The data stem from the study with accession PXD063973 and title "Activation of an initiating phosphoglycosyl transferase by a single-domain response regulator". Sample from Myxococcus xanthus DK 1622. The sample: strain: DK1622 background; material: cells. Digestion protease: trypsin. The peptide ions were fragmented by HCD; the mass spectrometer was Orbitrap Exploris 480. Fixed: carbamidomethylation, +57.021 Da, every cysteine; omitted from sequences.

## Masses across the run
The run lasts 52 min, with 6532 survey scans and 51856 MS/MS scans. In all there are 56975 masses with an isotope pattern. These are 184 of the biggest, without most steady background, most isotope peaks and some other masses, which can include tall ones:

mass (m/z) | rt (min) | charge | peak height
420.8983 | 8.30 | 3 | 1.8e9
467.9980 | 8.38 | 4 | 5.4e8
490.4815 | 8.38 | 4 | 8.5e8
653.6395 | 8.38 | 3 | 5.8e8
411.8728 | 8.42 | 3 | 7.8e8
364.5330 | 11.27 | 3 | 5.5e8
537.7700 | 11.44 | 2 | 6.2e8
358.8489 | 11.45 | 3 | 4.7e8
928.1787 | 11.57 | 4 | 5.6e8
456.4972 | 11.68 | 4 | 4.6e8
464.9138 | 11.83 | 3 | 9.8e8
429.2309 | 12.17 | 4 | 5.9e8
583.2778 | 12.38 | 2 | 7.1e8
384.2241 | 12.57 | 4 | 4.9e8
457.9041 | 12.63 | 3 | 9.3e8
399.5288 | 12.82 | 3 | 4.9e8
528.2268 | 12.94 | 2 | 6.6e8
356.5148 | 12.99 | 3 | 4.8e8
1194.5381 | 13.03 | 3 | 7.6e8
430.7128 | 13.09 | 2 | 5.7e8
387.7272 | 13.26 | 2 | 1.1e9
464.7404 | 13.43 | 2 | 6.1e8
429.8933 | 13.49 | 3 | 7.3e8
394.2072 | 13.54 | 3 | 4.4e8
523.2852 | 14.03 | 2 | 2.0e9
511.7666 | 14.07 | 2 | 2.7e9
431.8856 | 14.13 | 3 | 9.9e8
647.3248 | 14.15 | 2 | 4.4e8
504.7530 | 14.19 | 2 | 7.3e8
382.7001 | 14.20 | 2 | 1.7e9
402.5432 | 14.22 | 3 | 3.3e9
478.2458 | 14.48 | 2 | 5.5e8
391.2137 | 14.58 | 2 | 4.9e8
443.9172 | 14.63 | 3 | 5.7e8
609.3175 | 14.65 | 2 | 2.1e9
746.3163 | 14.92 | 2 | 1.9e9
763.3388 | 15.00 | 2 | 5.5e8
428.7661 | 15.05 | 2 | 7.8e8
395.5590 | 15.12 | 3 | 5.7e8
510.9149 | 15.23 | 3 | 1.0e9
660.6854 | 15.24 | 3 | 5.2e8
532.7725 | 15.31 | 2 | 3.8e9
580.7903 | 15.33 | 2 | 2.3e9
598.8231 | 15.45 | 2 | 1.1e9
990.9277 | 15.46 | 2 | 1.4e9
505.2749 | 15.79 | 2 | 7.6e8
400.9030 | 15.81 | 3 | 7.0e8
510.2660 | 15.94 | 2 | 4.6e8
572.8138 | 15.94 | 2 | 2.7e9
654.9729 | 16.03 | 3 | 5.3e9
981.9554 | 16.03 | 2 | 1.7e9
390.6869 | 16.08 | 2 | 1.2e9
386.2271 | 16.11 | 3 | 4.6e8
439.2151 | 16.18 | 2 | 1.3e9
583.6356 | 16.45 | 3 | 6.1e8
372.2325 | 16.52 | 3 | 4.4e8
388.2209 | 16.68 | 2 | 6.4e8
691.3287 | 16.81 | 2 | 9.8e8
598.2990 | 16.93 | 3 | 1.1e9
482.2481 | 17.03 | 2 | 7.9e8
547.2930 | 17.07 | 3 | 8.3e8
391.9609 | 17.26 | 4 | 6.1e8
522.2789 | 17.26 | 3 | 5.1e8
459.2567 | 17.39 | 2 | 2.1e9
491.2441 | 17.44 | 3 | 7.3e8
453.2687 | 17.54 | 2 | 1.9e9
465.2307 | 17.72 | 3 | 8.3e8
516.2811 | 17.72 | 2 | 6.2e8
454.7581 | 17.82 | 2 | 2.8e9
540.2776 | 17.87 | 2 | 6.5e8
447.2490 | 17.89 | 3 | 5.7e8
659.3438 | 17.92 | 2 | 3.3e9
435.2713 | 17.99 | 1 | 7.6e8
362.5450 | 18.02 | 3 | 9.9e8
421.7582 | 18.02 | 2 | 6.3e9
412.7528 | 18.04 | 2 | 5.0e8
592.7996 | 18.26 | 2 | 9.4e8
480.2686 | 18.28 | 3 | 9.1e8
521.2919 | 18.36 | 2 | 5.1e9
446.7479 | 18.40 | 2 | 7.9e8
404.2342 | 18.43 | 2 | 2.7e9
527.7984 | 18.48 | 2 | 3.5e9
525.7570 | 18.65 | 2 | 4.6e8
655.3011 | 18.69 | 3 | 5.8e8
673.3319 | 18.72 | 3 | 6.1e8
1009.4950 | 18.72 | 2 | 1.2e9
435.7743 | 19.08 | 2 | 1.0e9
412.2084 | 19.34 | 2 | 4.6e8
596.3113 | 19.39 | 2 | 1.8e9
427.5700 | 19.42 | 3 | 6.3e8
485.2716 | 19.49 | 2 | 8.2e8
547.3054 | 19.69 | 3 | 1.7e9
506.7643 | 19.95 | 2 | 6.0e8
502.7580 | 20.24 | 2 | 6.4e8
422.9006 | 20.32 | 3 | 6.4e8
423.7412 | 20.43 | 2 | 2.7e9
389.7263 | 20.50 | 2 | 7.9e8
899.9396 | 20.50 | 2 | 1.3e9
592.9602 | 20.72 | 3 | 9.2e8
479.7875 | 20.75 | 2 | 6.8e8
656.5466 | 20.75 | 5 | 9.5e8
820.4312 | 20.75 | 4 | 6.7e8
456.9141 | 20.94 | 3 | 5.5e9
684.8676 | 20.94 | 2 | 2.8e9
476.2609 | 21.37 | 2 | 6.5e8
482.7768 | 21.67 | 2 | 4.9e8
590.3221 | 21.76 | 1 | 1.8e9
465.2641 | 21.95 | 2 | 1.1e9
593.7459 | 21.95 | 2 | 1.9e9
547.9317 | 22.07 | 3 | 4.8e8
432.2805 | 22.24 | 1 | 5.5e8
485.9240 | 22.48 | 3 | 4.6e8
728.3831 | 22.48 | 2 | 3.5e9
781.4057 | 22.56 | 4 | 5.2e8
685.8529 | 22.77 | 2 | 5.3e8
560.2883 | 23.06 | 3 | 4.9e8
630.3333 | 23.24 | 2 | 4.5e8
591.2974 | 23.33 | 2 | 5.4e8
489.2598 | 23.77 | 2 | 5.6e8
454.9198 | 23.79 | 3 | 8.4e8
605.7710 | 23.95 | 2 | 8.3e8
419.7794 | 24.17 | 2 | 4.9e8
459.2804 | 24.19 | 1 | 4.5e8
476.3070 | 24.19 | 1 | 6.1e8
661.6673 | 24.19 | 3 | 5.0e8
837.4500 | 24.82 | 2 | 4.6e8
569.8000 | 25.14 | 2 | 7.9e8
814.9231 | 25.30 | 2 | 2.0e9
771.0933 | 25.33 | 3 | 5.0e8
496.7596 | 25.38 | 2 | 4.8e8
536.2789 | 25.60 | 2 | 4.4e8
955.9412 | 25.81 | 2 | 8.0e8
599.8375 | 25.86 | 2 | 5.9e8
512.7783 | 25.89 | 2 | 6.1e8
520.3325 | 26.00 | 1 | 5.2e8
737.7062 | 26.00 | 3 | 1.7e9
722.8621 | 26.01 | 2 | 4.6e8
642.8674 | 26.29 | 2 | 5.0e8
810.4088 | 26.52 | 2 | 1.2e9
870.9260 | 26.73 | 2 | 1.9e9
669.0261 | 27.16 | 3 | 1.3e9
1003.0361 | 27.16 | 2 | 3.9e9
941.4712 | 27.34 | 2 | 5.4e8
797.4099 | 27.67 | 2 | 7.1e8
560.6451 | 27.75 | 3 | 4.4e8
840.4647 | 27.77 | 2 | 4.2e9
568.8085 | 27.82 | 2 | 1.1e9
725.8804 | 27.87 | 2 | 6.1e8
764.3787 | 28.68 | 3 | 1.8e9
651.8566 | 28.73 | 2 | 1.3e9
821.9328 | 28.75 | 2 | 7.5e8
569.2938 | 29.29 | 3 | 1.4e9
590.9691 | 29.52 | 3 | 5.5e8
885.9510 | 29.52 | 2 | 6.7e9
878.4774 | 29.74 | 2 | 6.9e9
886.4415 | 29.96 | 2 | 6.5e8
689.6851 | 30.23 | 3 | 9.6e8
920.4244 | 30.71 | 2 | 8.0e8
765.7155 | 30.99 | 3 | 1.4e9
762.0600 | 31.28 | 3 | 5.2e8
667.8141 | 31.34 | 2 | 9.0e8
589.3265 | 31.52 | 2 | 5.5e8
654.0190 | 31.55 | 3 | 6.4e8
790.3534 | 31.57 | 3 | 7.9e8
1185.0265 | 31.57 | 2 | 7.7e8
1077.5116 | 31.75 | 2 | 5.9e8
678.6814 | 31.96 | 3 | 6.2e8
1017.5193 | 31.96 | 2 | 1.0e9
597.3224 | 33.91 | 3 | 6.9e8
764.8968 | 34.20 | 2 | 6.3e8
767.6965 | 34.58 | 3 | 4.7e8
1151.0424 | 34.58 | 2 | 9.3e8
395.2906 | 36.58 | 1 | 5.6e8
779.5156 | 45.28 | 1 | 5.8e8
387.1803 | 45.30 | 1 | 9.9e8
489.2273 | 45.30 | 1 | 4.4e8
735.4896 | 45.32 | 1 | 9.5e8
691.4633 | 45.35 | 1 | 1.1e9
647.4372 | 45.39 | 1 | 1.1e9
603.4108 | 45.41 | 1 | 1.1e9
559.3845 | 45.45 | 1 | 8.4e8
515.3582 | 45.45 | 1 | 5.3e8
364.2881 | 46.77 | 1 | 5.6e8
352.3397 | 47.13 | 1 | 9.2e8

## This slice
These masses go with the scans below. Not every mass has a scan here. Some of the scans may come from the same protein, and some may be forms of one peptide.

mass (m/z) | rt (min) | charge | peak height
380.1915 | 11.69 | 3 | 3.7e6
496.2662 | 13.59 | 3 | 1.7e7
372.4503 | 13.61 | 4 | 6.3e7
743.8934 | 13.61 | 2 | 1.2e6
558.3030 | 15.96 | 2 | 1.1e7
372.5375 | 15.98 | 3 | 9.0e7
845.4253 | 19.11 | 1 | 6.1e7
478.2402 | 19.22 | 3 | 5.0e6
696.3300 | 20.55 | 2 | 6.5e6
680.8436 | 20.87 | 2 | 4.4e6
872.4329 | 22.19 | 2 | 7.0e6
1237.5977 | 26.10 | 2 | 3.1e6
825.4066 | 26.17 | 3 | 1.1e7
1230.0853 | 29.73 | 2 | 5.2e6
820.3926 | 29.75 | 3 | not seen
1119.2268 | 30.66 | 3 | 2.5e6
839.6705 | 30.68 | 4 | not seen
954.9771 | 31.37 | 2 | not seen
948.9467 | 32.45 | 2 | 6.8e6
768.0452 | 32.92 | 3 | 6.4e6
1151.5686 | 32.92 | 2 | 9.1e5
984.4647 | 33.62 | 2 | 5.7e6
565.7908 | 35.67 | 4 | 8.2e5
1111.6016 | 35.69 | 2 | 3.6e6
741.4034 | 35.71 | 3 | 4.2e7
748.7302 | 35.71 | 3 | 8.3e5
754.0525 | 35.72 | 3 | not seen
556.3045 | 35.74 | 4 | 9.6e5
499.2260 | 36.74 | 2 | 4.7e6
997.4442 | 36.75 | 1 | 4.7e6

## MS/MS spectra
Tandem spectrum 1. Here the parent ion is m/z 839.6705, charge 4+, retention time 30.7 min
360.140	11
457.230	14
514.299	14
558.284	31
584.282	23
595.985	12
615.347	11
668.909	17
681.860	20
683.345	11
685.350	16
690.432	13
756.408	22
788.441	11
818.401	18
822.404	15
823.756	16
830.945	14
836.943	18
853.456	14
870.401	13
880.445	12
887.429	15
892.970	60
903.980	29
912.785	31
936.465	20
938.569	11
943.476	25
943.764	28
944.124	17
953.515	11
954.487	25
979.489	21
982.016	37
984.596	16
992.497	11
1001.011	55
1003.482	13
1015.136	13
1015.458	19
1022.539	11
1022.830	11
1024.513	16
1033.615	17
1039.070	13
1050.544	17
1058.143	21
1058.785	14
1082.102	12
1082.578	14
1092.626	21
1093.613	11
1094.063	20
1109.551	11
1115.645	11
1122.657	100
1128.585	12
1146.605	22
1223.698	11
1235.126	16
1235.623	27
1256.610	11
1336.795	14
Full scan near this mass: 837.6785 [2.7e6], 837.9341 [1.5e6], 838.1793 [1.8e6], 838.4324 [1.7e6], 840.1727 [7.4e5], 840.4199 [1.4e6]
Sequence: EGVPFANATPNASVDTPALQEMAKQESVAVAGR
Confidence: low
Other candidates: -
Source protein: Myo-inositol-1-phosphate synthase (MXAN_0452, Q1DF51), if the peptide is right
Annotated peaks: [(823.76, "y24(3+)"), (870.40, "b9-NH3"), (887.43, "b9"), (892.97, "y17(2+)"), (992.50, "y19-NH3(2+)"), (1001.01, "y19(2+)"), (1050.54, "y20(2+)"), (1094.06, "y21(2+)"), (1235.13, "y24(2+)"), (1235.62, "y24(2+)+i"), (1256.61, "b13")]

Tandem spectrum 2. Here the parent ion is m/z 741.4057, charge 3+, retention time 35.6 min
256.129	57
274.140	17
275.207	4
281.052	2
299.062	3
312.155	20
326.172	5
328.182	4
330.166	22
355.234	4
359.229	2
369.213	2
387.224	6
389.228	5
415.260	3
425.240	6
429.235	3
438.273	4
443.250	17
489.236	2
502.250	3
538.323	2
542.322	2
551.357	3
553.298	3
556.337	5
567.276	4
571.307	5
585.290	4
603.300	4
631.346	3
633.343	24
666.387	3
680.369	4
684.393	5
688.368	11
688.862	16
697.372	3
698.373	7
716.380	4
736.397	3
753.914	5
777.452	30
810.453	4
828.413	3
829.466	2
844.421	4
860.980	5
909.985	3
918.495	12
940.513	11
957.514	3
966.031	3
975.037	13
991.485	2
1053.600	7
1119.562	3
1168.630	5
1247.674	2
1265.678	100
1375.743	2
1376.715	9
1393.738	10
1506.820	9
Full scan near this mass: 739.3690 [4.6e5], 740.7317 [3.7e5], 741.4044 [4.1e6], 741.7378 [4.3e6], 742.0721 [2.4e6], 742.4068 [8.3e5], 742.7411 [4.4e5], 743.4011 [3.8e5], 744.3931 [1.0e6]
Sequence: SSVLDTILQPDLYPELYKK
Confidence: high
Other candidates: -
Source protein: Myo-inositol-1-phosphate synthase (MXAN_0452, Q1DF51)
Annotated peaks: [(256.13, "b3-H2O"), (274.14, "b3"), (275.21, "y2"), (312.16, "int. LDT-H2O"), (326.17, "int. PDL"), (330.17, "int. LDT"), (355.23, "int. ILQ"), (359.23, "a4"), (369.21, "b4-H2O"), (387.22, "b4"), (389.23, "y6(2+)"), (429.24, "int. VLDT"), (438.27, "y3"), (443.25, "int. LDTI"), (489.24, "int. PDLY"), (502.25, "b5"), (551.36, "y4"), (585.29, "b6-H2O"), (603.30, "b6"), (631.35, "int. PELYK"), (633.34, "y10(2+)"), (688.37, "y11-H2O(2+)"), (688.86, "y11-NH3(2+)"), (697.37, "y11(2+)"), (698.37, "b7-H2O"), (716.38, "b7"), (753.91, "y12(2+)"), (777.45, "y6"), (810.45, "y13(2+)"), (829.47, "b8"), (860.98, "y14(2+)"), (909.99, "y15-NH3(2+)"), (918.50, "y15(2+)"), (940.51, "y7"), (966.03, "y16-H2O(2+)"), (975.04, "y16(2+)"), (1053.60, "y8"), (1168.63, "y9"), (1247.67, "y10-H2O"), (1265.68, "y10"), (1376.72, "y11-NH3"), (1393.74, "y11"), (1506.82, "y12")]

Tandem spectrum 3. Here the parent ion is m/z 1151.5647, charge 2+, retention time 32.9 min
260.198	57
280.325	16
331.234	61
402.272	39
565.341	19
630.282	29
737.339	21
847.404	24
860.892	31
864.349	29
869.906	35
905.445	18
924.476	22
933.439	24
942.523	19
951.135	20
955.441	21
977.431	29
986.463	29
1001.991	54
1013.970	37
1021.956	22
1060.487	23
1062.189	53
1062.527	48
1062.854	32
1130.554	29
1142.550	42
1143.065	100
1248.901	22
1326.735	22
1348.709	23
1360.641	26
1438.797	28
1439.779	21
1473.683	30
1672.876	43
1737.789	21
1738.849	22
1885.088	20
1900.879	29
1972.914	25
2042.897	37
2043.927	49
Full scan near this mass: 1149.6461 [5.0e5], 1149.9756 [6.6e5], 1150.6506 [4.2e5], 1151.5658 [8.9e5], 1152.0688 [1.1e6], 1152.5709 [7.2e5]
Sequence: ALDENSPDINPTALYTYAAIK + a sodium ion in place of a proton (+21.982 Da) (site open)
Confidence: fairly high
Other candidates: -
Source protein: Myo-inositol-1-phosphate synthase (MXAN_0452, Q1DF51)
Annotated peaks: [(260.20, "y2"), (331.23, "y3"), (402.27, "y4"), (565.34, "y5"), (630.28, "b6"), (864.35, "b8"), (942.52, "y8"), (977.43, "b9"), (1001.99, "y18(2+)"), (1142.55, "parent-H2O(2+)"), (1143.07, "parent-NH3(2+)"), (1438.80, "y13"), (1473.68, "b14"), (1672.88, "y15"), (1737.79, "b16"), (1900.88, "b17"), (2042.90, "b19")]

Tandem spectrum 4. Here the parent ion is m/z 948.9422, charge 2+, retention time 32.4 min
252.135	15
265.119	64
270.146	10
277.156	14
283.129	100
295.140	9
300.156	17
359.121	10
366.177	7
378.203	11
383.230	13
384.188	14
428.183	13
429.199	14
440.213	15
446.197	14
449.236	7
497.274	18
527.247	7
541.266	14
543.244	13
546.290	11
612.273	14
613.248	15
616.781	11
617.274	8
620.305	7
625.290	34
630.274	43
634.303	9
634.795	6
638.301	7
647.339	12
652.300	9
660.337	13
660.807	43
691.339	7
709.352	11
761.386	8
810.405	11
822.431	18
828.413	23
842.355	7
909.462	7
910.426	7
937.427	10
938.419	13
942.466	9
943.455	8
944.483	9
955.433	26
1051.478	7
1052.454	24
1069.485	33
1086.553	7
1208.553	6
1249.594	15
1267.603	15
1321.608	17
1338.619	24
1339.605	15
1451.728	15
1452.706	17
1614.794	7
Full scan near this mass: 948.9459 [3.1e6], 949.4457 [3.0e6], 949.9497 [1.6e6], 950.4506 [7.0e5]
Sequence: ALDENSPDINPTALYTY
Confidence: high
Other candidates: -
Source protein: Myo-inositol-1-phosphate synthase (MXAN_0452, Q1DF51)
Annotated peaks: [(252.14, "int. PTA-H2O"), (265.12, "y2-H2O"), (270.15, "int. PTA"), (277.16, "int. LY"), (283.13, "y2"), (300.16, "b3"), (359.12, "int. DEN"), (378.20, "int. LYT"), (383.23, "int. PTAL"), (384.19, "int. NPTA"), (428.18, "y3-H2O"), (429.20, "b4"), (440.21, "int. PDIN"), (446.20, "y3"), (541.27, "y4-H2O"), (543.24, "b5"), (546.29, "int. PTALY"), (612.27, "b6-H2O"), (613.25, "b6-NH3"), (630.27, "b6"), (647.34, "int. PTALYT"), (810.41, "y7-H2O"), (828.41, "y7"), (842.36, "b8"), (937.43, "b9-H2O"), (938.42, "b9-NH3"), (942.47, "y8"), (955.43, "b9"), (1051.48, "b10-H2O"), (1052.45, "b10-NH3"), (1069.49, "b10"), (1249.59, "b12-H2O"), (1267.60, "b12"), (1321.61, "b13-NH3"), (1338.62, "b13"), (1451.73, "b14"), (1614.79, "b15")]

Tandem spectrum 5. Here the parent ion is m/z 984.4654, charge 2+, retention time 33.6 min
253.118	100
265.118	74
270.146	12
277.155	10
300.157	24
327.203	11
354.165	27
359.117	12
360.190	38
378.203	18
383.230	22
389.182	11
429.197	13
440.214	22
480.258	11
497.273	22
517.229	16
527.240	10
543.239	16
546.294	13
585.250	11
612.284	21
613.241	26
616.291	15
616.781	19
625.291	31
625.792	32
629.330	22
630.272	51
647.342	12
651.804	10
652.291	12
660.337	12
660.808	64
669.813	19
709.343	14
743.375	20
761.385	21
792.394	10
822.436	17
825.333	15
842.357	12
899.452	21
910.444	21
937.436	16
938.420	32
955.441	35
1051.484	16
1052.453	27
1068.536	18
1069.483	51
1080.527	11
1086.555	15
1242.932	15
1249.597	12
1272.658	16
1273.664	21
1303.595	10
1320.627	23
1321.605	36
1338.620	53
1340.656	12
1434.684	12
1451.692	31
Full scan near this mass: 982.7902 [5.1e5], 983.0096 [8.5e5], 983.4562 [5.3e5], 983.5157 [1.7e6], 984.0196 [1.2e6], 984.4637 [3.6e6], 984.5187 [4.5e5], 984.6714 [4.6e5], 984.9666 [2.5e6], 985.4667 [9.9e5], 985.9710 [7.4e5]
Compared with scan 4, the neutral mass is about 71.05 Da heavier. Shared peaks include scan 4's b3, b4, b5, b6, b8, b9, b10 and b13. Shifted by that mass: that scan's y2 to 354.17 (y3 here), y7 to 899.45 (y8 here).
Sequence: ALDENSPDINPTALYTYA
Confidence: high
Other candidates: -
Source protein: Myo-inositol-1-phosphate synthase (MXAN_0452, Q1DF51)
Annotated peaks: [(253.12, "y2"), (265.12, "int. YT"), (270.15, "int. PTA"), (277.16, "int. LY"), (300.16, "b3"), (354.17, "y3"), (359.12, "int. DEN"), (360.19, "int. LYT-H2O"), (378.20, "int. LYT"), (383.23, "int. PTAL"), (429.20, "b4"), (440.21, "int. PDIN"), (517.23, "y4"), (543.24, "b5"), (546.29, "int. PTALY"), (613.24, "b6-NH3"), (630.27, "b6"), (647.34, "int. PTALYT"), (825.33, "b8-NH3"), (842.36, "b8"), (899.45, "y8"), (937.44, "b9-H2O"), (938.42, "b9-NH3"), (955.44, "b9"), (1051.48, "b10-H2O"), (1052.45, "b10-NH3"), (1069.48, "b10"), (1321.61, "b13-NH3"), (1338.62, "b13"), (1434.68, "b14-NH3"), (1451.69, "b14")]

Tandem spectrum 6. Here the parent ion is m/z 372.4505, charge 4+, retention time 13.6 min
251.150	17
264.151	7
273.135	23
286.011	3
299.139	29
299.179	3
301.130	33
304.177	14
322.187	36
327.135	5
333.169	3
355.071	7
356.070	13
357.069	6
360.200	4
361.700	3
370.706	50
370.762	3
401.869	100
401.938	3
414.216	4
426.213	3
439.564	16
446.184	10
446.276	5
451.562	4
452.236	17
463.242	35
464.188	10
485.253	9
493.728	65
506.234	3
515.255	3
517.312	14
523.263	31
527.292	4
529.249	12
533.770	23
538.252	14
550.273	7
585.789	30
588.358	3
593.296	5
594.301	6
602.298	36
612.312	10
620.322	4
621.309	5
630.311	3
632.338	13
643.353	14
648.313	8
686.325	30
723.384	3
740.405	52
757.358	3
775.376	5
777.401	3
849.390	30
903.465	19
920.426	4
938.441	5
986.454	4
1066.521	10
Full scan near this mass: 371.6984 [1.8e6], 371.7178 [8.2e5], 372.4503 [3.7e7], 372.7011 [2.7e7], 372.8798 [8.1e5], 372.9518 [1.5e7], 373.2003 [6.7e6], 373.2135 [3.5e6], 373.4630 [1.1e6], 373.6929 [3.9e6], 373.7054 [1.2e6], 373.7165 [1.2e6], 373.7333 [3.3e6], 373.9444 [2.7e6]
Sequence: VAIHYYPPRGDAK
Confidence: high
Other candidates: -
Source protein: Myo-inositol-1-phosphate synthase (MXAN_0452, Q1DF51)
Annotated peaks: [(322.19, "int. AIH"), (361.70, "y7-H2O(2+)"), (370.71, "y7(2+)"), (401.87, "y10(3+)"), (414.22, "int. IHY"), (426.21, "int. PRGD"), (439.56, "y11(3+)"), (452.24, "y8(2+)"), (463.24, "y12(3+)"), (485.25, "int. AIHY"), (523.26, "int. PPRGD"), (533.77, "y9(2+)"), (593.30, "y10-H2O(2+)"), (594.30, "int. PPRGDA"), (602.30, "y10(2+)"), (643.35, "y6"), (723.38, "y7-NH3"), (740.41, "y7"), (903.47, "y8"), (1066.52, "y9")]

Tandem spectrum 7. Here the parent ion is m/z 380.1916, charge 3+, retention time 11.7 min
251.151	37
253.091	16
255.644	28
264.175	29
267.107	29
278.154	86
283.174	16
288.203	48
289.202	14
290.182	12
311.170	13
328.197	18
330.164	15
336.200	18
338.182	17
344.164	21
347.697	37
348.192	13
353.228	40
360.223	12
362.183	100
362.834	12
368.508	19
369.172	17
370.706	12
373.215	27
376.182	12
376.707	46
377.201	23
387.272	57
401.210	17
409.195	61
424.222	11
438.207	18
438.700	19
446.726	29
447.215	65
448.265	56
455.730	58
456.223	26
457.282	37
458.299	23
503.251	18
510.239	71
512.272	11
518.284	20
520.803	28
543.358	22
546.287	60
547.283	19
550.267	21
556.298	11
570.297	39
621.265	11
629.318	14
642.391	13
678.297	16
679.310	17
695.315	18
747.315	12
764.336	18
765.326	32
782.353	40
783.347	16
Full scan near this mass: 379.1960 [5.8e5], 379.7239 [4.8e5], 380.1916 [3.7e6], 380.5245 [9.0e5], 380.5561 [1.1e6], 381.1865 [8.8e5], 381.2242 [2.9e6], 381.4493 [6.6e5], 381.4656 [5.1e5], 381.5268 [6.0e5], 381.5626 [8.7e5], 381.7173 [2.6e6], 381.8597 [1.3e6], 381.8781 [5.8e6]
Sequence: DLKSGQTMMK
Confidence: high
Other candidates: -
Source protein: Myo-inositol-1-phosphate synthase (MXAN_0452, Q1DF51)
Annotated peaks: [(278.15, "y2"), (409.20, "y3"), (446.73, "y8-H2O(2+)"), (447.22, "y8-NH3(2+)"), (455.73, "y8(2+)"), (510.24, "y4"), (512.27, "y9(2+)"), (621.27, "y5-NH3"), (629.32, "b6"), (678.30, "y6-NH3"), (695.32, "y6"), (764.34, "y7-H2O"), (765.33, "y7-NH3"), (782.35, "y7")]

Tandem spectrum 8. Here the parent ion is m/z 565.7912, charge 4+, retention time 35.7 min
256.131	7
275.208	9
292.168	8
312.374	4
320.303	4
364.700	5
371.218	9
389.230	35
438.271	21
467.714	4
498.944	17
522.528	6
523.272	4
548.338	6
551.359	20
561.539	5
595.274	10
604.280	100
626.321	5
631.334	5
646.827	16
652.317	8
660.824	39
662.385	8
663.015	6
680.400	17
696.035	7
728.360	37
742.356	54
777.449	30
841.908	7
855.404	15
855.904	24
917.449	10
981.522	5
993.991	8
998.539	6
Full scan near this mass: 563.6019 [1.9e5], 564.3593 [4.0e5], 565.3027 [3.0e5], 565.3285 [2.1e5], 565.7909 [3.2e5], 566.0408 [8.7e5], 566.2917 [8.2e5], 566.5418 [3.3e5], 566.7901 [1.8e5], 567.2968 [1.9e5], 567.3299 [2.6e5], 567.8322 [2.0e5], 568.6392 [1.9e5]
Sequence: SSVLDTILQPDLYPELYKK with a calcium ion in place of two protons (+37.947 Da) (unlocalised)
Confidence: low
Other candidates: -
Source protein: Myo-inositol-1-phosphate synthase (MXAN_0452, Q1DF51), if the peptide is right
Annotated peaks: [(256.13, "b3-H2O"), (275.21, "y2"), (389.23, "y6(2+)"), (438.27, "y3"), (551.36, "y4"), (561.54, "parent-NH3(4+)"), (595.27, "y9-NH3(2+)"), (652.32, "y10(2+)"), (662.39, "y5-H2O"), (663.02, "y16(3+)"), (680.40, "y5"), (696.04, "y17(3+)"), (777.45, "y6"), (993.99, "y16(2+)")]

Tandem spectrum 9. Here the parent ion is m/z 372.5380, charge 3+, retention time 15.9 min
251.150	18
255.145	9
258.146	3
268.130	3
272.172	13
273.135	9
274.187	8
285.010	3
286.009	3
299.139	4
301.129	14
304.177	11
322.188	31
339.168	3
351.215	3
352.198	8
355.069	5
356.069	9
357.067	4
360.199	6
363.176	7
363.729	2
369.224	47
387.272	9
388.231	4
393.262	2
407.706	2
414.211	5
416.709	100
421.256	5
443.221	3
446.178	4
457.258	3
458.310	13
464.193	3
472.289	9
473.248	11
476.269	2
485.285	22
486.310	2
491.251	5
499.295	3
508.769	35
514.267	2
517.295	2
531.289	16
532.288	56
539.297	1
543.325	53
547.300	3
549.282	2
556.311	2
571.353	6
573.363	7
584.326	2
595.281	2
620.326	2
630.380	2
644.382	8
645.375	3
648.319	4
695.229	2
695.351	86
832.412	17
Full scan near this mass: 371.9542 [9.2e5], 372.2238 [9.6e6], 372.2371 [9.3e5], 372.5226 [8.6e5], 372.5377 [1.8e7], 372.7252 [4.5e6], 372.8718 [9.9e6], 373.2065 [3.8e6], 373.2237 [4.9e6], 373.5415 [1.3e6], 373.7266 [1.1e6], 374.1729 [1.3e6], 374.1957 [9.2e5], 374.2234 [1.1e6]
Relative to scan 6, this peptide measures about 371.18 Da lighter. Shifted by that mass, divided by the ion's charge: that scan's y6 to 272.17 (y2 here), y7 to 369.22 (y3 here), y8 to 532.29 (y4 here), y9 to 695.35 (y5 here), y10(2+) to 416.71 (y6(2+) here).
Sequence: VAIHYYPPR
Confidence: high
Other candidates: -
Source protein: Myo-inositol-1-phosphate synthase (MXAN_0452, Q1DF51)
Annotated peaks: [(251.15, "int. IH"), (255.15, "y2-NH3"), (272.17, "y2"), (273.14, "int. HY-CO"), (301.13, "int. HY"), (322.19, "int. AIH"), (351.22, "y3-H2O"), (352.20, "y3-NH3"), (369.22, "y3"), (393.26, "a4"), (414.21, "int. IHY"), (416.71, "y6(2+)"), (421.26, "b4"), (464.19, "int. HYY"), (473.25, "y7(2+)"), (508.77, "y8(2+)"), (532.29, "y4"), (695.35, "y5"), (832.41, "y6")]

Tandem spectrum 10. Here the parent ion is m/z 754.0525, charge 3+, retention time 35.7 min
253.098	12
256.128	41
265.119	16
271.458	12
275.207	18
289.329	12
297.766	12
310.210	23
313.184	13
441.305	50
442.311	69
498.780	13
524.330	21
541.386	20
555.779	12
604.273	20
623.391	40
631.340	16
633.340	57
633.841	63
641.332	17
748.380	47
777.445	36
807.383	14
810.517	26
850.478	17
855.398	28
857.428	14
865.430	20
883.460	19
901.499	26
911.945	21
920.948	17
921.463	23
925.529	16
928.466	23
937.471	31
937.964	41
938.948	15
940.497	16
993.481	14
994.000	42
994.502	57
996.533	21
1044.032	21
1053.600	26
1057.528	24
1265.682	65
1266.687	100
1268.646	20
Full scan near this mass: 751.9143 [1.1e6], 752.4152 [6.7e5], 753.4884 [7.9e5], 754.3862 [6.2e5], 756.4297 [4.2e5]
Sequence: SSVLDTILQPDLYPELYKK with a calcium ion in place of two protons (+37.947 Da); the site is not settled
Confidence: low
Other candidates: -
Source protein: Myo-inositol-1-phosphate synthase (MXAN_0452, Q1DF51), if the peptide is right
Annotated peaks: [(256.13, "b3-H2O"), (275.21, "y2"), (631.34, "int. PELYK"), (633.34, "y10(2+)"), (633.84, "y10(2+)+i"), (748.38, "parent-NH3(3+)"), (777.45, "y6"), (928.47, "y15-H2O(2+)"), (937.47, "y15(2+)"), (937.96, "y15(2+)+i"), (940.50, "y7"), (994.00, "y16(2+)"), (994.50, "y16(2+)+i"), (1053.60, "y8"), (1057.53, "b18(2+)"), (1265.68, "y10"), (1266.69, "y10+i")]

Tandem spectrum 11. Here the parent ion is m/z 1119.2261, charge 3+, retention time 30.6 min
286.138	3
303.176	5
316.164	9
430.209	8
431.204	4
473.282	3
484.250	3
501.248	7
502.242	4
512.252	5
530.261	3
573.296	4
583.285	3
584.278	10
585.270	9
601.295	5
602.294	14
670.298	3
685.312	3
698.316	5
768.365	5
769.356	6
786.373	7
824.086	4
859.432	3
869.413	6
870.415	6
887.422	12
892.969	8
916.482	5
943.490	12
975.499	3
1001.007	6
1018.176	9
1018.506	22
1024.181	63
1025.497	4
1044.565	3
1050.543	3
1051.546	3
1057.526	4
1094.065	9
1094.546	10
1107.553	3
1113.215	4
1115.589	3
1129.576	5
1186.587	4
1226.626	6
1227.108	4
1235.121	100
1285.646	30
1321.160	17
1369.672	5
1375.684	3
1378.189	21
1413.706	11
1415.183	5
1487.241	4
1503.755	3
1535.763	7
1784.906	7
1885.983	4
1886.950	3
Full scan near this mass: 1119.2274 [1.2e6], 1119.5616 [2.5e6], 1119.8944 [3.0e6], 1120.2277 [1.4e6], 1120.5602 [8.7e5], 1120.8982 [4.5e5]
Sequence: EGVPFANATPNASVDTPALQEMAKQESVAVAGR
Confidence: high
Other candidates: -
Source protein: Myo-inositol-1-phosphate synthase (MXAN_0452, Q1DF51)
Annotated peaks: [(286.14, "b3"), (303.18, "y3"), (316.16, "int. PFA"), (430.21, "int. PFAN"), (473.28, "y5"), (501.25, "int. PFANA"), (512.25, "b5-H2O"), (530.26, "b5"), (583.29, "b6-H2O"), (601.30, "b6"), (602.29, "int. PFANAT"), (698.32, "b7-NH3"), (768.37, "b8-H2O"), (769.36, "b8-NH3"), (786.37, "b8"), (859.43, "a9"), (869.41, "b9-H2O"), (870.42, "b9-H2O+i"), (887.42, "b9"), (892.97, "y17(2+)"), (916.48, "y9"), (943.49, "y18(2+)"), (1001.01, "y19(2+)"), (1024.18, "y30(3+)"), (1044.57, "y10"), (1050.54, "y20(2+)"), (1094.07, "y21(2+)"), (1113.22, "parent-H2O(3+)"), (1129.58, "y22(2+)"), (1186.59, "y23(2+)"), (1226.63, "y24-NH3(2+)"), (1235.12, "y24(2+)"), (1285.65, "y25(2+)"), (1321.16, "y26(2+)"), (1369.67, "y27-NH3(2+)"), (1375.68, "y13"), (1378.19, "y27(2+)"), (1413.71, "y28(2+)"), (1487.24, "y29(2+)"), (1503.76, "y14"), (1535.76, "y30(2+)"), (1784.91, "y17"), (1885.98, "y18")]

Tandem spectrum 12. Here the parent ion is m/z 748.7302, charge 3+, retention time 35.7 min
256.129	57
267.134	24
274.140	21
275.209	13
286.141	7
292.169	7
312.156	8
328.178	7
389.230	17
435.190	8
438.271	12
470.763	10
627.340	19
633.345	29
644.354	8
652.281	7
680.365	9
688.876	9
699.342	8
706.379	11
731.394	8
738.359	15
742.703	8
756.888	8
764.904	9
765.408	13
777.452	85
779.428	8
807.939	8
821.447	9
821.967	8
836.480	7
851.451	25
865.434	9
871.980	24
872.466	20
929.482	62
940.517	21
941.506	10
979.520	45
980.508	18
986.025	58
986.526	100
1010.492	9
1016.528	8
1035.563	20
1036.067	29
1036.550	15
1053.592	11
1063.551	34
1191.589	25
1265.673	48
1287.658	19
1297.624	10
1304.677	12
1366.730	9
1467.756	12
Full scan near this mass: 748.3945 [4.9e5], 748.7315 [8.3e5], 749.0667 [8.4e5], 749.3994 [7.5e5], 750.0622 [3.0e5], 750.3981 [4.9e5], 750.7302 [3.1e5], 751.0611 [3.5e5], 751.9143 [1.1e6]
Sequence: unassigned

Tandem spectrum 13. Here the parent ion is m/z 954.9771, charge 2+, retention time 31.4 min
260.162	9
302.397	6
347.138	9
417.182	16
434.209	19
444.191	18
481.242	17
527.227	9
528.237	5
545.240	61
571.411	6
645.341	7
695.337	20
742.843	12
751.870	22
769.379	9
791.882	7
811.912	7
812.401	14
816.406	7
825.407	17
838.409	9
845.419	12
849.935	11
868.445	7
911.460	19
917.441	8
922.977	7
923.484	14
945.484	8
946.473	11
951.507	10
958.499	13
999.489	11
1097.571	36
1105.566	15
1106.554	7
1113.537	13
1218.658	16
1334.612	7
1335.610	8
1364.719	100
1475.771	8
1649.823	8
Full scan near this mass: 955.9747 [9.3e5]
Sequence: TPM(ox)AQPGLPVEHDLFIQ
Confidence: medium
Other candidates: -
Source protein: Myo-inositol-1-phosphate synthase (MXAN_0452, Q1DF51), if the peptide is right
Annotated peaks: [(260.16, "y2"), (347.14, "int. M(ox)AQ"), (417.18, "b4"), (444.19, "int. PM(ox)AQ"), (481.24, "b5-CH4SO"), (527.23, "b5-H2O"), (545.24, "b5"), (695.34, "b13(2+)"), (751.87, "b14(2+)"), (812.40, "b8"), (816.41, "b15-H2O(2+)"), (825.41, "b15(2+)"), (946.47, "parent-NH3(2+)"), (1097.57, "y9"), (1364.72, "y12"), (1475.77, "y13-NH3"), (1649.82, "b15")]

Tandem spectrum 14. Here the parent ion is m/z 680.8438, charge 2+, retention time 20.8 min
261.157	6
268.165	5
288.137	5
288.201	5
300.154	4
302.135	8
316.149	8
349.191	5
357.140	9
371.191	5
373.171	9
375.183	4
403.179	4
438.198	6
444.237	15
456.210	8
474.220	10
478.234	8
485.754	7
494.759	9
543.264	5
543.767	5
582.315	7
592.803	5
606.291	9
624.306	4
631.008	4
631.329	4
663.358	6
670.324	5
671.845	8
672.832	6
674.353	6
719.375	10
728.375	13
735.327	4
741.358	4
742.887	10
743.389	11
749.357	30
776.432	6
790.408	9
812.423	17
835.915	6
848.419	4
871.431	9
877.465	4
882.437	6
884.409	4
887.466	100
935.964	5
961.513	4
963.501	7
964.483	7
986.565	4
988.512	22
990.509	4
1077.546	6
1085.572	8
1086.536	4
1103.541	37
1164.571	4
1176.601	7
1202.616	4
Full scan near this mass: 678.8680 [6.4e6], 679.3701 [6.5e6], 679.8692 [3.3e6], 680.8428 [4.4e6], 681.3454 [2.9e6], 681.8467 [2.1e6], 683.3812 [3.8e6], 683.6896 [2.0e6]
Sequence: ASVDTPALQEMAK
Confidence: high
Other candidates: -
Source protein: Myo-inositol-1-phosphate synthase (MXAN_0452, Q1DF51)
Annotated peaks: [(302.14, "int. SVD"), (316.15, "int. VDT"), (349.19, "y3"), (371.19, "int. LQE"), (373.17, "b4"), (444.24, "y8(2+)"), (456.21, "b5-H2O"), (474.22, "b5"), (478.23, "y4"), (485.75, "y9-H2O(2+)"), (494.76, "y9(2+)"), (543.26, "y10-H2O(2+)"), (543.77, "y10-NH3(2+)"), (592.80, "y11-H2O(2+)"), (606.29, "y5"), (624.31, "b7-H2O"), (670.32, "int. PALQEM"), (671.85, "parent-H2O(2+)"), (719.38, "y6"), (790.41, "y7"), (887.47, "y8"), (988.51, "y9"), (1103.54, "y10"), (1202.62, "y11")]

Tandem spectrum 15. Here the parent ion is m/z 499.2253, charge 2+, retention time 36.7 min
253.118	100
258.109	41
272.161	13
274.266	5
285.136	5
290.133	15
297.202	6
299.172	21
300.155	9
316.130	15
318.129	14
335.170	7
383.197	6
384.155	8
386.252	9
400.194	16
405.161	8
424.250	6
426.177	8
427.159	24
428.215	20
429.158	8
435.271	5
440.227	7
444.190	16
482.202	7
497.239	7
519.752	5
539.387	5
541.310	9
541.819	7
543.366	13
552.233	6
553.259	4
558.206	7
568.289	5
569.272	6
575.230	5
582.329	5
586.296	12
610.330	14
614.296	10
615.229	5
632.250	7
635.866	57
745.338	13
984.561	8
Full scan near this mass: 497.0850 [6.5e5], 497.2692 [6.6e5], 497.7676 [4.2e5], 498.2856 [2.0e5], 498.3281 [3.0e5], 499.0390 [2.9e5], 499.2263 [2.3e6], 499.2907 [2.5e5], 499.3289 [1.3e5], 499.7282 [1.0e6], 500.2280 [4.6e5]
Sequence: GIQEWMSF
Confidence: fairly high
Other candidates: -
Source protein: Myo-inositol-1-phosphate synthase (MXAN_0452, Q1DF51)
Annotated peaks: [(253.12, "y2"), (299.17, "b3"), (384.16, "y3"), (405.16, "int. WMS"), (426.18, "int. QEW-H2O"), (428.22, "b4"), (444.19, "int. QEW"), (552.23, "y4-H2O"), (575.23, "int. QEWM"), (586.30, "a5"), (614.30, "b5"), (745.34, "b6")]

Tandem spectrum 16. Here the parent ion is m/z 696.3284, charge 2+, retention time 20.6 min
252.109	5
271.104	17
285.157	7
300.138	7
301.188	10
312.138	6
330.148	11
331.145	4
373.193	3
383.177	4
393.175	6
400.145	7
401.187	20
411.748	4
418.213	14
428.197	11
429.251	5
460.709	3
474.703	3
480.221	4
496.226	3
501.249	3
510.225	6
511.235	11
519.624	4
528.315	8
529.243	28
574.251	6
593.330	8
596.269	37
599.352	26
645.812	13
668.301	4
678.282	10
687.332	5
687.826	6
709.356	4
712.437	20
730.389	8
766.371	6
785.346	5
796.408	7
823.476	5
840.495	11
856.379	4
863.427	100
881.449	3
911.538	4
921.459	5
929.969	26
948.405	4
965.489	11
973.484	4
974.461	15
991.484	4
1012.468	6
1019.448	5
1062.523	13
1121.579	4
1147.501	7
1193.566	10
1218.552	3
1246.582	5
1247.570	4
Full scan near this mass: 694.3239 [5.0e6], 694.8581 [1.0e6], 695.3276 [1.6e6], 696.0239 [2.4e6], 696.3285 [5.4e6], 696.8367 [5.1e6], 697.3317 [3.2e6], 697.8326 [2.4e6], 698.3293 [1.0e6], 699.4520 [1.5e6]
Sequence: TPMAQPGLPVEHD
Confidence: fairly high
Other candidates: -
Source protein: Myo-inositol-1-phosphate synthase (MXAN_0452, Q1DF51)
Annotated peaks: [(271.10, "y2"), (300.14, "int. PMA"), (312.14, "b3-H2O"), (330.15, "b3"), (331.15, "int. MAQ"), (373.19, "a4"), (383.18, "b4-H2O"), (400.15, "y3"), (401.19, "b4"), (428.20, "int. PMAQ"), (501.25, "a5"), (511.24, "b5-H2O"), (529.24, "b5"), (593.33, "int. PGLPVE"), (596.27, "y5"), (645.81, "y12(2+)"), (687.33, "parent-H2O(2+)"), (687.83, "parent-NH3(2+)"), (709.36, "y6"), (766.37, "y7"), (796.41, "b8"), (863.43, "y8"), (973.48, "y9-H2O"), (974.46, "y9-NH3"), (991.48, "y9"), (1062.52, "y10"), (1121.58, "b11"), (1193.57, "y11")]

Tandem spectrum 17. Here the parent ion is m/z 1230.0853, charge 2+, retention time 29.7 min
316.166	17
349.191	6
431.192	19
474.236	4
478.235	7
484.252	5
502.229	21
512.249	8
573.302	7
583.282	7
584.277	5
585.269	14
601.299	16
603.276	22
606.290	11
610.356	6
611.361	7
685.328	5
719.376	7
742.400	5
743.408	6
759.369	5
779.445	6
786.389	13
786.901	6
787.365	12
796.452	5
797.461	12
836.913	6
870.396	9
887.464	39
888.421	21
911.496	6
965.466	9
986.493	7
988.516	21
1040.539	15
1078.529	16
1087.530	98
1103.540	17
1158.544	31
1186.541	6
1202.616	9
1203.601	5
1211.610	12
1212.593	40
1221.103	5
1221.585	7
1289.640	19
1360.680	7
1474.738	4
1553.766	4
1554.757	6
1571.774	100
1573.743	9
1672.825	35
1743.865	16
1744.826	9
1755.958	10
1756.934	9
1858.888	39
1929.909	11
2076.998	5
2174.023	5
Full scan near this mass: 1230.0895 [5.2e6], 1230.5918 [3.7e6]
Against scan 11, this peptide measures about 896.50 Da lighter. The peaks in common include that scan's b6. Moved by the same mass, divided by the ion's charge: scan 11's y28(2+) to 965.47 (y19(2+) here), y30(2+) to 1087.53 (y21(2+) here).
Sequence: EGVPFAN(deam)ATPNASVDTPALQEMAK
Confidence: high
Other candidates: -
Source protein: Myo-inositol-1-phosphate synthase (MXAN_0452, Q1DF51)
Annotated peaks: [(316.17, "int. PFA"), (349.19, "y3"), (431.19, "int. PFAN(deam)"), (478.24, "y4"), (502.23, "int. PFAN(deam)A"), (512.25, "b5-H2O"), (573.30, "a6"), (583.28, "b6-H2O"), (601.30, "b6"), (603.28, "int. PFAN(deam)AT"), (606.29, "y5"), (719.38, "y6"), (759.37, "a8"), (786.39, "y15(2+)"), (787.37, "b8"), (836.91, "y16(2+)"), (870.40, "b9-H2O"), (887.46, "y8"), (888.42, "b9"), (965.47, "y19(2+)"), (988.52, "y9"), (1078.53, "y21-H2O(2+)"), (1087.53, "y21(2+)"), (1103.54, "y10"), (1202.62, "y11"), (1221.10, "parent-H2O(2+)"), (1221.59, "parent-NH3(2+)"), (1289.64, "y12"), (1360.68, "y13"), (1474.74, "y14"), (1553.77, "y15-H2O"), (1554.76, "y15-NH3"), (1571.77, "y15"), (1672.83, "y16"), (1743.87, "y17"), (1858.89, "y18"), (1929.91, "y19"), (2077.00, "y20"), (2174.02, "y21")]

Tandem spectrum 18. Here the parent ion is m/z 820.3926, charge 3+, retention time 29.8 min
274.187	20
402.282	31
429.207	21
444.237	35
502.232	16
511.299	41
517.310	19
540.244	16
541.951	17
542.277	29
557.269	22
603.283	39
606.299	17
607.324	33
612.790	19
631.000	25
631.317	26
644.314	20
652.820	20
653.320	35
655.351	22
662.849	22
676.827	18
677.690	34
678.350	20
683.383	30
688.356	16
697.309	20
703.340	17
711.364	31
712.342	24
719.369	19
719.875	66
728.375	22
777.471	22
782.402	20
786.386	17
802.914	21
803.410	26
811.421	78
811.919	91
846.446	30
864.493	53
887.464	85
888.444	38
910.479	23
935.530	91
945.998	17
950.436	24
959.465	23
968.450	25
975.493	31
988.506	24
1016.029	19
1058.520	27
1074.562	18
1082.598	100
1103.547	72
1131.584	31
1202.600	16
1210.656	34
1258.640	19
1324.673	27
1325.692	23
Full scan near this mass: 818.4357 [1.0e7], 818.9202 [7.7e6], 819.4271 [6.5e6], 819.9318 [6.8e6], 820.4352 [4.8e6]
The same neutral mass as scan 17, in a different charge state and at about the same time. Shared peaks include that scan's y5, y6, y8, y9, y10, y11 and y15(2+).
Sequence: EGVPFAN(deam)ATPNASVDTPALQEMAK
Confidence: medium
Other candidates: EGVPFANATPN(deam)ASVDTPALQEMAK [very low]
Source protein: Myo-inositol-1-phosphate synthase (MXAN_0452, Q1DF51)
Annotated peaks (first sequence): [(444.24, "y8(2+)"), (606.30, "y5"), (719.37, "y6"), (786.39, "y15(2+)"), (887.46, "y8"), (968.45, "b10-NH3"), (988.51, "y9"), (1103.55, "y10"), (1202.60, "y11")]

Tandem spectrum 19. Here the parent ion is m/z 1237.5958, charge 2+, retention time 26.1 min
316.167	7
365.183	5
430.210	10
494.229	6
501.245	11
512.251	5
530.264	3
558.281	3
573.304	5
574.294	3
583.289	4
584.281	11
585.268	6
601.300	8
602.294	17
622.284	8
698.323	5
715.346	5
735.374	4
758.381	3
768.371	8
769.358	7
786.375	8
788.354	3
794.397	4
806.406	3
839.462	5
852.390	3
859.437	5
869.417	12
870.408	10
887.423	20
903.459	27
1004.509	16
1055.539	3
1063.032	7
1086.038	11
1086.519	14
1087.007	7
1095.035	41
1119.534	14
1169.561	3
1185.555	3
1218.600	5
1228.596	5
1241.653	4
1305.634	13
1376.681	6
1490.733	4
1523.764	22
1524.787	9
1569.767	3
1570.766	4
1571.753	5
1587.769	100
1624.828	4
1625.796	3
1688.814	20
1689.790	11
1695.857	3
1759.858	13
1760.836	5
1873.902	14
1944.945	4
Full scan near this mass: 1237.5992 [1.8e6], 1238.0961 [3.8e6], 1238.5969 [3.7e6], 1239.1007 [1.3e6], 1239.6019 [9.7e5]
Relative to scan 17, this peptide measures about 15.02 Da heavier. Shared peaks include scan 17's b6. Shifted by that mass, divided by the ion's charge: scan 17's y18 to 1873.90, y19 to 1944.95, y21(2+) to 1095.04.
Sequence: EGVPFANATPNASVDTPALQEM(ox)AK
Confidence: high
Other candidates: -
Source protein: Myo-inositol-1-phosphate synthase (MXAN_0452, Q1DF51)
Annotated peaks: [(316.17, "int. PFA"), (365.18, "y3"), (430.21, "int. PFAN"), (494.23, "y4"), (501.25, "int. PFANA"), (512.25, "b5-H2O"), (530.26, "b5"), (573.30, "a6"), (583.29, "b6-H2O"), (601.30, "b6"), (602.29, "int. PFANAT"), (622.28, "y5"), (698.32, "b7-NH3"), (715.35, "b7"), (735.37, "y6"), (758.38, "a8"), (768.37, "b8-H2O"), (769.36, "b8-NH3"), (786.38, "b8"), (794.40, "y15(2+)"), (806.41, "y7"), (839.46, "y8-CH4SO"), (859.44, "a9"), (869.42, "b9-H2O"), (870.41, "b9-NH3"), (887.42, "b9"), (903.46, "y8"), (1004.51, "y9"), (1055.54, "y10-CH4SO"), (1063.03, "y21-CH4SO(2+)"), (1086.04, "y21-H2O(2+)"), (1086.52, "y21-NH3(2+)"), (1095.04, "y21(2+)"), (1119.53, "y10"), (1169.56, "b12"), (1218.60, "y11"), (1228.60, "parent-H2O(2+)"), (1305.63, "y12"), (1376.68, "y13"), (1490.73, "y14"), (1523.76, "y15-CH4SO"), (1569.77, "y15-H2O"), (1570.77, "y15-NH3"), (1571.75, "b16"), (1587.77, "y15"), (1624.83, "y16-CH4SO"), (1688.81, "y16"), (1695.86, "y17-CH4SO"), (1759.86, "y17"), (1873.90, "y18"), (1944.95, "y19")]

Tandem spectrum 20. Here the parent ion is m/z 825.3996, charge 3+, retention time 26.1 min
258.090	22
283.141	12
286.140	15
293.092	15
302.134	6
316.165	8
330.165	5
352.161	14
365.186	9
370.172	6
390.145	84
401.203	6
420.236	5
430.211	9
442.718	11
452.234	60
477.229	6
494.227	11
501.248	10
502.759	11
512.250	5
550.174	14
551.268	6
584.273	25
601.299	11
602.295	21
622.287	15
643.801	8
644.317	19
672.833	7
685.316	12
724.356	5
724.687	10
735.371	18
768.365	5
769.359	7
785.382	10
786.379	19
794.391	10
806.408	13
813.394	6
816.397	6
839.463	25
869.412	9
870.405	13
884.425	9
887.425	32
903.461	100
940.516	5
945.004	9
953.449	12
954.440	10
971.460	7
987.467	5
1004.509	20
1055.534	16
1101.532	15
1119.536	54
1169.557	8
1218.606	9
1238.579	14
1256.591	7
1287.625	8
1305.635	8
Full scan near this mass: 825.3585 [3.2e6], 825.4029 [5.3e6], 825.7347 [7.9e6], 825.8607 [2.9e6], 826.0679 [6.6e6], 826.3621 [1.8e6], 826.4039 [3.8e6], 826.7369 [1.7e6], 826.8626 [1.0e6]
The same neutral mass as scan 19, in a different charge state and at about the same time. The peaks in common include that scan's y6, y7, y8, y9, y10, y11, y12 and y15(2+).
Sequence: EGVPFANATPNASVDTPALQEM(ox)AK
Confidence: high
Other candidates: -
Source protein: Myo-inositol-1-phosphate synthase (MXAN_0452, Q1DF51)
Annotated peaks: [(283.14, "int. PNA"), (286.14, "b3"), (302.13, "int. SVD"), (316.17, "int. PFA"), (365.19, "y3"), (370.17, "int. PNAS"), (420.24, "y8-CH4SO(2+)"), (430.21, "int. PFAN"), (452.23, "y8(2+)"), (494.23, "y4"), (501.25, "int. PFANA"), (502.76, "y9(2+)"), (512.25, "b5-H2O"), (551.27, "y10-H2O(2+)"), (601.30, "b6"), (602.30, "int. PFANAT"), (622.29, "y5"), (644.32, "y12-H2O(2+)"), (735.37, "y6"), (768.37, "b8-H2O"), (769.36, "b8-NH3"), (785.38, "y15-H2O(2+)"), (786.38, "b8"), (794.39, "y15(2+)"), (806.41, "y7"), (839.46, "y8-CH4SO"), (869.41, "b9-H2O"), (870.41, "b9-NH3"), (887.43, "b9"), (903.46, "y8"), (940.52, "y9-CH4SO"), (1004.51, "y9"), (1055.53, "y10-CH4SO"), (1101.53, "y10-H2O"), (1119.54, "y10"), (1169.56, "b12"), (1218.61, "y11"), (1238.58, "b13-H2O"), (1256.59, "b13"), (1287.63, "y12-H2O"), (1305.64, "y12")]

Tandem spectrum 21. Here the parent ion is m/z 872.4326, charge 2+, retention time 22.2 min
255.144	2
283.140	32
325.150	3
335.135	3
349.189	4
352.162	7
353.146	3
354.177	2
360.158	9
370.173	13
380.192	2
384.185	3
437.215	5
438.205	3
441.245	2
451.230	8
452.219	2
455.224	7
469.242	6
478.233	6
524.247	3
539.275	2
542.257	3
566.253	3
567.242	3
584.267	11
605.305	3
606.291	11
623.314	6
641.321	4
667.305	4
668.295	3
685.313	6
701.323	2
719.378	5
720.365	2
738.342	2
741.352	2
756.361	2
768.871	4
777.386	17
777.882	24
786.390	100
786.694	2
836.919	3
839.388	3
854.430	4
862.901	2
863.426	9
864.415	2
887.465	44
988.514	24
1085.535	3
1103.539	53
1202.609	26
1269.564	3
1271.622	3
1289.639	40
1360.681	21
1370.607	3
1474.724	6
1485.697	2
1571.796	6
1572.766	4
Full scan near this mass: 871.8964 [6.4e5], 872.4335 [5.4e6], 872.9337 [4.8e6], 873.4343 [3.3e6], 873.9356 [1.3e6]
Compared with scan 14, this peptide measures about 383.18 Da heavier. The peaks in common include that scan's y3, y4, y5, y6, y8, y9, y10 and y11. Moved by the same mass: scan 14's b4 to 756.36 (b8 here).
Sequence: ATPNASVDTPALQEMAK
Confidence: high
Other candidates: -
Source protein: Myo-inositol-1-phosphate synthase (MXAN_0452, Q1DF51)
Annotated peaks: [(283.14, "int. PNA"), (349.19, "y3"), (370.17, "int. PNAS"), (384.19, "b4"), (437.22, "b5-H2O"), (438.21, "b5-NH3"), (455.22, "b5"), (469.24, "int. PNASV"), (478.23, "y4"), (524.25, "b6-H2O"), (542.26, "b6"), (584.27, "int. PNASVD"), (606.29, "y5"), (623.31, "b7-H2O"), (641.32, "b7"), (719.38, "y6"), (738.34, "b8-H2O"), (756.36, "b8"), (777.39, "y15-H2O(2+)"), (777.88, "y15-NH3(2+)"), (786.39, "y15(2+)"), (836.92, "y16(2+)"), (839.39, "b9-H2O"), (863.43, "parent-H2O(2+)"), (887.47, "y8"), (988.51, "y9"), (1085.54, "y10-H2O"), (1103.54, "y10"), (1202.61, "y11"), (1271.62, "y12-H2O"), (1289.64, "y12"), (1360.68, "y13"), (1474.72, "y14")]

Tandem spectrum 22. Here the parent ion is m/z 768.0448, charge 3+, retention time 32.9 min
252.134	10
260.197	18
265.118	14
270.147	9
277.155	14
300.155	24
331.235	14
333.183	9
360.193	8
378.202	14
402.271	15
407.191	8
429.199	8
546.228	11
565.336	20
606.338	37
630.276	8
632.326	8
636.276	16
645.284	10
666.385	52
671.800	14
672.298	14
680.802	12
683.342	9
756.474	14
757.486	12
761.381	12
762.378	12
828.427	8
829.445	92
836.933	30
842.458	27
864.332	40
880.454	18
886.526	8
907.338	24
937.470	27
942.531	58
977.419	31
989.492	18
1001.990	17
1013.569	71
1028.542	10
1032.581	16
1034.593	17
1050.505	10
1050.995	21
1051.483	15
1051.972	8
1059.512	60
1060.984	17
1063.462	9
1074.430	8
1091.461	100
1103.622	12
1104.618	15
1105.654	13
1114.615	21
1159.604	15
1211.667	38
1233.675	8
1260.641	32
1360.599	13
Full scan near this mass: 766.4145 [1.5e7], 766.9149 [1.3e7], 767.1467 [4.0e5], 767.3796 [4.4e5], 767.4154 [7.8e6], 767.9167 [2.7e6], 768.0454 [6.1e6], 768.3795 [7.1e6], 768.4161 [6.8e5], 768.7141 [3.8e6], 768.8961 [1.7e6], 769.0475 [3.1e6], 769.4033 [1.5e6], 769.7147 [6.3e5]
The same neutral mass as scan 3, in a different charge state and at about the same time. Shared peaks include scan 3's b8, b9, y2, y3, y4, y5, y8 and y18(2+).
Sequence: ALDENSPDINPTALYTYAAIK + a sodium ion in place of a proton (+21.982 Da) (site open)
Confidence: fairly high
Other candidates: -
Source protein: Myo-inositol-1-phosphate synthase (MXAN_0452, Q1DF51)
Annotated peaks: [(252.13, "int. PTA-H2O"), (260.20, "y2"), (265.12, "int. YT"), (270.15, "int. PTA"), (277.16, "int. LY"), (300.16, "b3"), (331.24, "y3"), (360.19, "int. LYT-H2O"), (378.20, "int. LYT"), (402.27, "y4"), (407.19, "int. TYAA"), (429.20, "b4"), (565.34, "y5"), (606.34, "y11(2+)"), (630.28, "b6"), (666.39, "y6"), (762.38, "parent-NH3(3+)"), (828.43, "y15-NH3(2+)"), (829.45, "y7"), (836.93, "y15(2+)"), (864.33, "b8"), (880.45, "y16(2+)"), (937.47, "y17(2+)"), (942.53, "y8"), (977.42, "b9"), (1001.99, "y18(2+)"), (1013.57, "y9"), (1050.51, "y19-H2O(2+)"), (1051.00, "y19-NH3(2+)"), (1059.51, "y19(2+)"), (1063.46, "a10"), (1074.43, "b10-NH3"), (1091.46, "b10"), (1114.62, "y10"), (1211.67, "y11"), (1360.60, "b13")]

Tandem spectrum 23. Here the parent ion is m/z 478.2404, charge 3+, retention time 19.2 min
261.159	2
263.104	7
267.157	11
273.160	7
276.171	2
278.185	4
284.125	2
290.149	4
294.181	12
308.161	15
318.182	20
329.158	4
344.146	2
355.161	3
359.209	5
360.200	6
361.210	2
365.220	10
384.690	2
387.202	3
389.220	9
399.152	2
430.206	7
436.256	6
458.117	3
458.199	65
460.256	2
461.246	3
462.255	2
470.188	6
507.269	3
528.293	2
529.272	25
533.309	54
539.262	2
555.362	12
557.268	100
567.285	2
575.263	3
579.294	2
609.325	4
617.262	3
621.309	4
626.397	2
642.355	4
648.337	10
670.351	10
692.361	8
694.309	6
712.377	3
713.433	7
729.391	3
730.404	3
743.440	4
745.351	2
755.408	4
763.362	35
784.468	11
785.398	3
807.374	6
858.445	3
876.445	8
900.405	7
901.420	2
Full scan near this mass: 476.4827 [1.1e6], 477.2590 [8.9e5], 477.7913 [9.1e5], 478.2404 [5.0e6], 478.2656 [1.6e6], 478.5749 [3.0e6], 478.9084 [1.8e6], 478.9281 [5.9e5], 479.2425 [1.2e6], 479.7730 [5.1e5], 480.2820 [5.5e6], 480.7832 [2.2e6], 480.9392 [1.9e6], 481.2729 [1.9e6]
Sequence: RDGEVLDDPAAFK
Confidence: high
Other candidates: -
Source protein: Myo-inositol-1-phosphate synthase (MXAN_0452, Q1DF51)
Annotated peaks: [(267.16, "y5(2+)"), (276.17, "y2-H2O"), (284.13, "int. DPA"), (290.15, "int. AAF"), (294.18, "y2"), (329.16, "b3"), (344.15, "int. LDD"), (355.16, "int. DPAA"), (365.22, "y3"), (387.20, "int. PAAF"), (399.15, "int. DDPA"), (430.21, "a4"), (436.26, "y4"), (458.20, "b4"), (529.27, "a5"), (533.31, "y5"), (539.26, "b5-H2O"), (557.27, "b5"), (642.36, "a6"), (648.34, "y6"), (670.35, "b6"), (745.35, "y7-H2O"), (763.36, "y7"), (858.45, "y8-H2O"), (876.45, "y8"), (900.41, "b8")]

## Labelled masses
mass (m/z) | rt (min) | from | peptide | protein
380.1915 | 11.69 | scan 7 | DLKSGQTMMK | Myo-inositol-1-phosphate synthase (Q1DF51)
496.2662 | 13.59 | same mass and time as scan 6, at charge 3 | VAIHYYPPRGDAK | Myo-inositol-1-phosphate synthase (Q1DF51)
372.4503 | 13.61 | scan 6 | VAIHYYPPRGDAK | Myo-inositol-1-phosphate synthase (Q1DF51)
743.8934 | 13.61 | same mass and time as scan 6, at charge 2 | VAIHYYPPRGDAK | Myo-inositol-1-phosphate synthase (Q1DF51)
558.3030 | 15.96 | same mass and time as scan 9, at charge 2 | VAIHYYPPR | Myo-inositol-1-phosphate synthase (Q1DF51)
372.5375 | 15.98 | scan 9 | VAIHYYPPR | Myo-inositol-1-phosphate synthase (Q1DF51)
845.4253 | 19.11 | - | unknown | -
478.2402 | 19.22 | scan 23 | RDGEVLDDPAAFK | Myo-inositol-1-phosphate synthase (Q1DF51)
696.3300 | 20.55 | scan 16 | TPMAQPGLPVEHD | Myo-inositol-1-phosphate synthase (Q1DF51)
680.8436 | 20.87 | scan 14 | ASVDTPALQEMAK | Myo-inositol-1-phosphate synthase (Q1DF51)
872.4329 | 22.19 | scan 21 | ATPNASVDTPALQEMAK | Myo-inositol-1-phosphate synthase (Q1DF51)
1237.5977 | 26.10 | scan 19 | EGVPFANATPNASVDTPALQEM(ox)AK | Myo-inositol-1-phosphate synthase (Q1DF51)
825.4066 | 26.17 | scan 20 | EGVPFANATPNASVDTPALQEM(ox)AK | Myo-inositol-1-phosphate synthase (Q1DF51)
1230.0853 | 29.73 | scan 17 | EGVPFAN(deam)ATPNASVDTPALQEMAK | Myo-inositol-1-phosphate synthase (Q1DF51)
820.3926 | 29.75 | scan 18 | EGVPFAN(deam)ATPNASVDTPALQEMAK (site uncertain) | Myo-inositol-1-phosphate synthase (Q1DF51)
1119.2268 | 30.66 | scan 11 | EGVPFANATPNASVDTPALQEMAKQESVAVAGR | Myo-inositol-1-phosphate synthase (Q1DF51)
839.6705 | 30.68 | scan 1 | EGVPFANATPNASVDTPALQEMAKQESVAVAGR (uncertain) | Myo-inositol-1-phosphate synthase (Q1DF51), if the peptide is right
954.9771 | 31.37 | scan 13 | TPM(ox)AQPGLPVEHDLFIQ (uncertain) | Myo-inositol-1-phosphate synthase (Q1DF51), if the peptide is right
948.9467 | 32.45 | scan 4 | ALDENSPDINPTALYTY | Myo-inositol-1-phosphate synthase (Q1DF51)
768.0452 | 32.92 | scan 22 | ALDENSPDINPTALYTYAAIK plus a sodium ion in place of a proton (+21.982 Da), site not determined | Myo-inositol-1-phosphate synthase (Q1DF51)
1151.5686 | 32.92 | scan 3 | ALDENSPDINPTALYTYAAIK and a sodium ion in place of a proton (+21.982 Da), position not fixed by the fragments | Myo-inositol-1-phosphate synthase (Q1DF51)
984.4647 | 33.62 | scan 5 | ALDENSPDINPTALYTYA | Myo-inositol-1-phosphate synthase (Q1DF51)
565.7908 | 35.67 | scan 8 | SSVLDTILQPDLYPELYKK + a calcium ion in place of two protons (+37.947 Da) (site open) (only a guess) | Myo-inositol-1-phosphate synthase (Q1DF51), if the peptide is right
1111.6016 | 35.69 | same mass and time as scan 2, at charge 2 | SSVLDTILQPDLYPELYKK | Myo-inositol-1-phosphate synthase (Q1DF51)
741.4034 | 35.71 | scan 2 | SSVLDTILQPDLYPELYKK | Myo-inositol-1-phosphate synthase (Q1DF51)
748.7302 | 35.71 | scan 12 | unknown | -
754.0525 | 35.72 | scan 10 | SSVLDTILQPDLYPELYKK and a calcium ion in place of two protons (+37.947 Da), position not fixed by the fragments (only a guess) | Myo-inositol-1-phosphate synthase (Q1DF51), if the peptide is right
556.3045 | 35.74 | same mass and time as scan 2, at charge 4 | SSVLDTILQPDLYPELYKK | Myo-inositol-1-phosphate synthase (Q1DF51)
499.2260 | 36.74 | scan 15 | GIQEWMSF | Myo-inositol-1-phosphate synthase (Q1DF51)
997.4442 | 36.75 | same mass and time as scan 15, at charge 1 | GIQEWMSF | Myo-inositol-1-phosphate synthase (Q1DF51)

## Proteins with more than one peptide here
- Scans 2, 3, 4, 5, 6, 7, 9, 11, 14, 15, 16, 17, 18, 19, 20, 21, 22 and 23: 14 peptides of Myo-inositol-1-phosphate synthase (MXAN_0452, Q1DF51). These scans cover residues 190-253, 279-291, 298-316, 321-333, 384-391 and 395-407 of its 444 residues. Scans 1, 8, 10 and 13 may belong here too.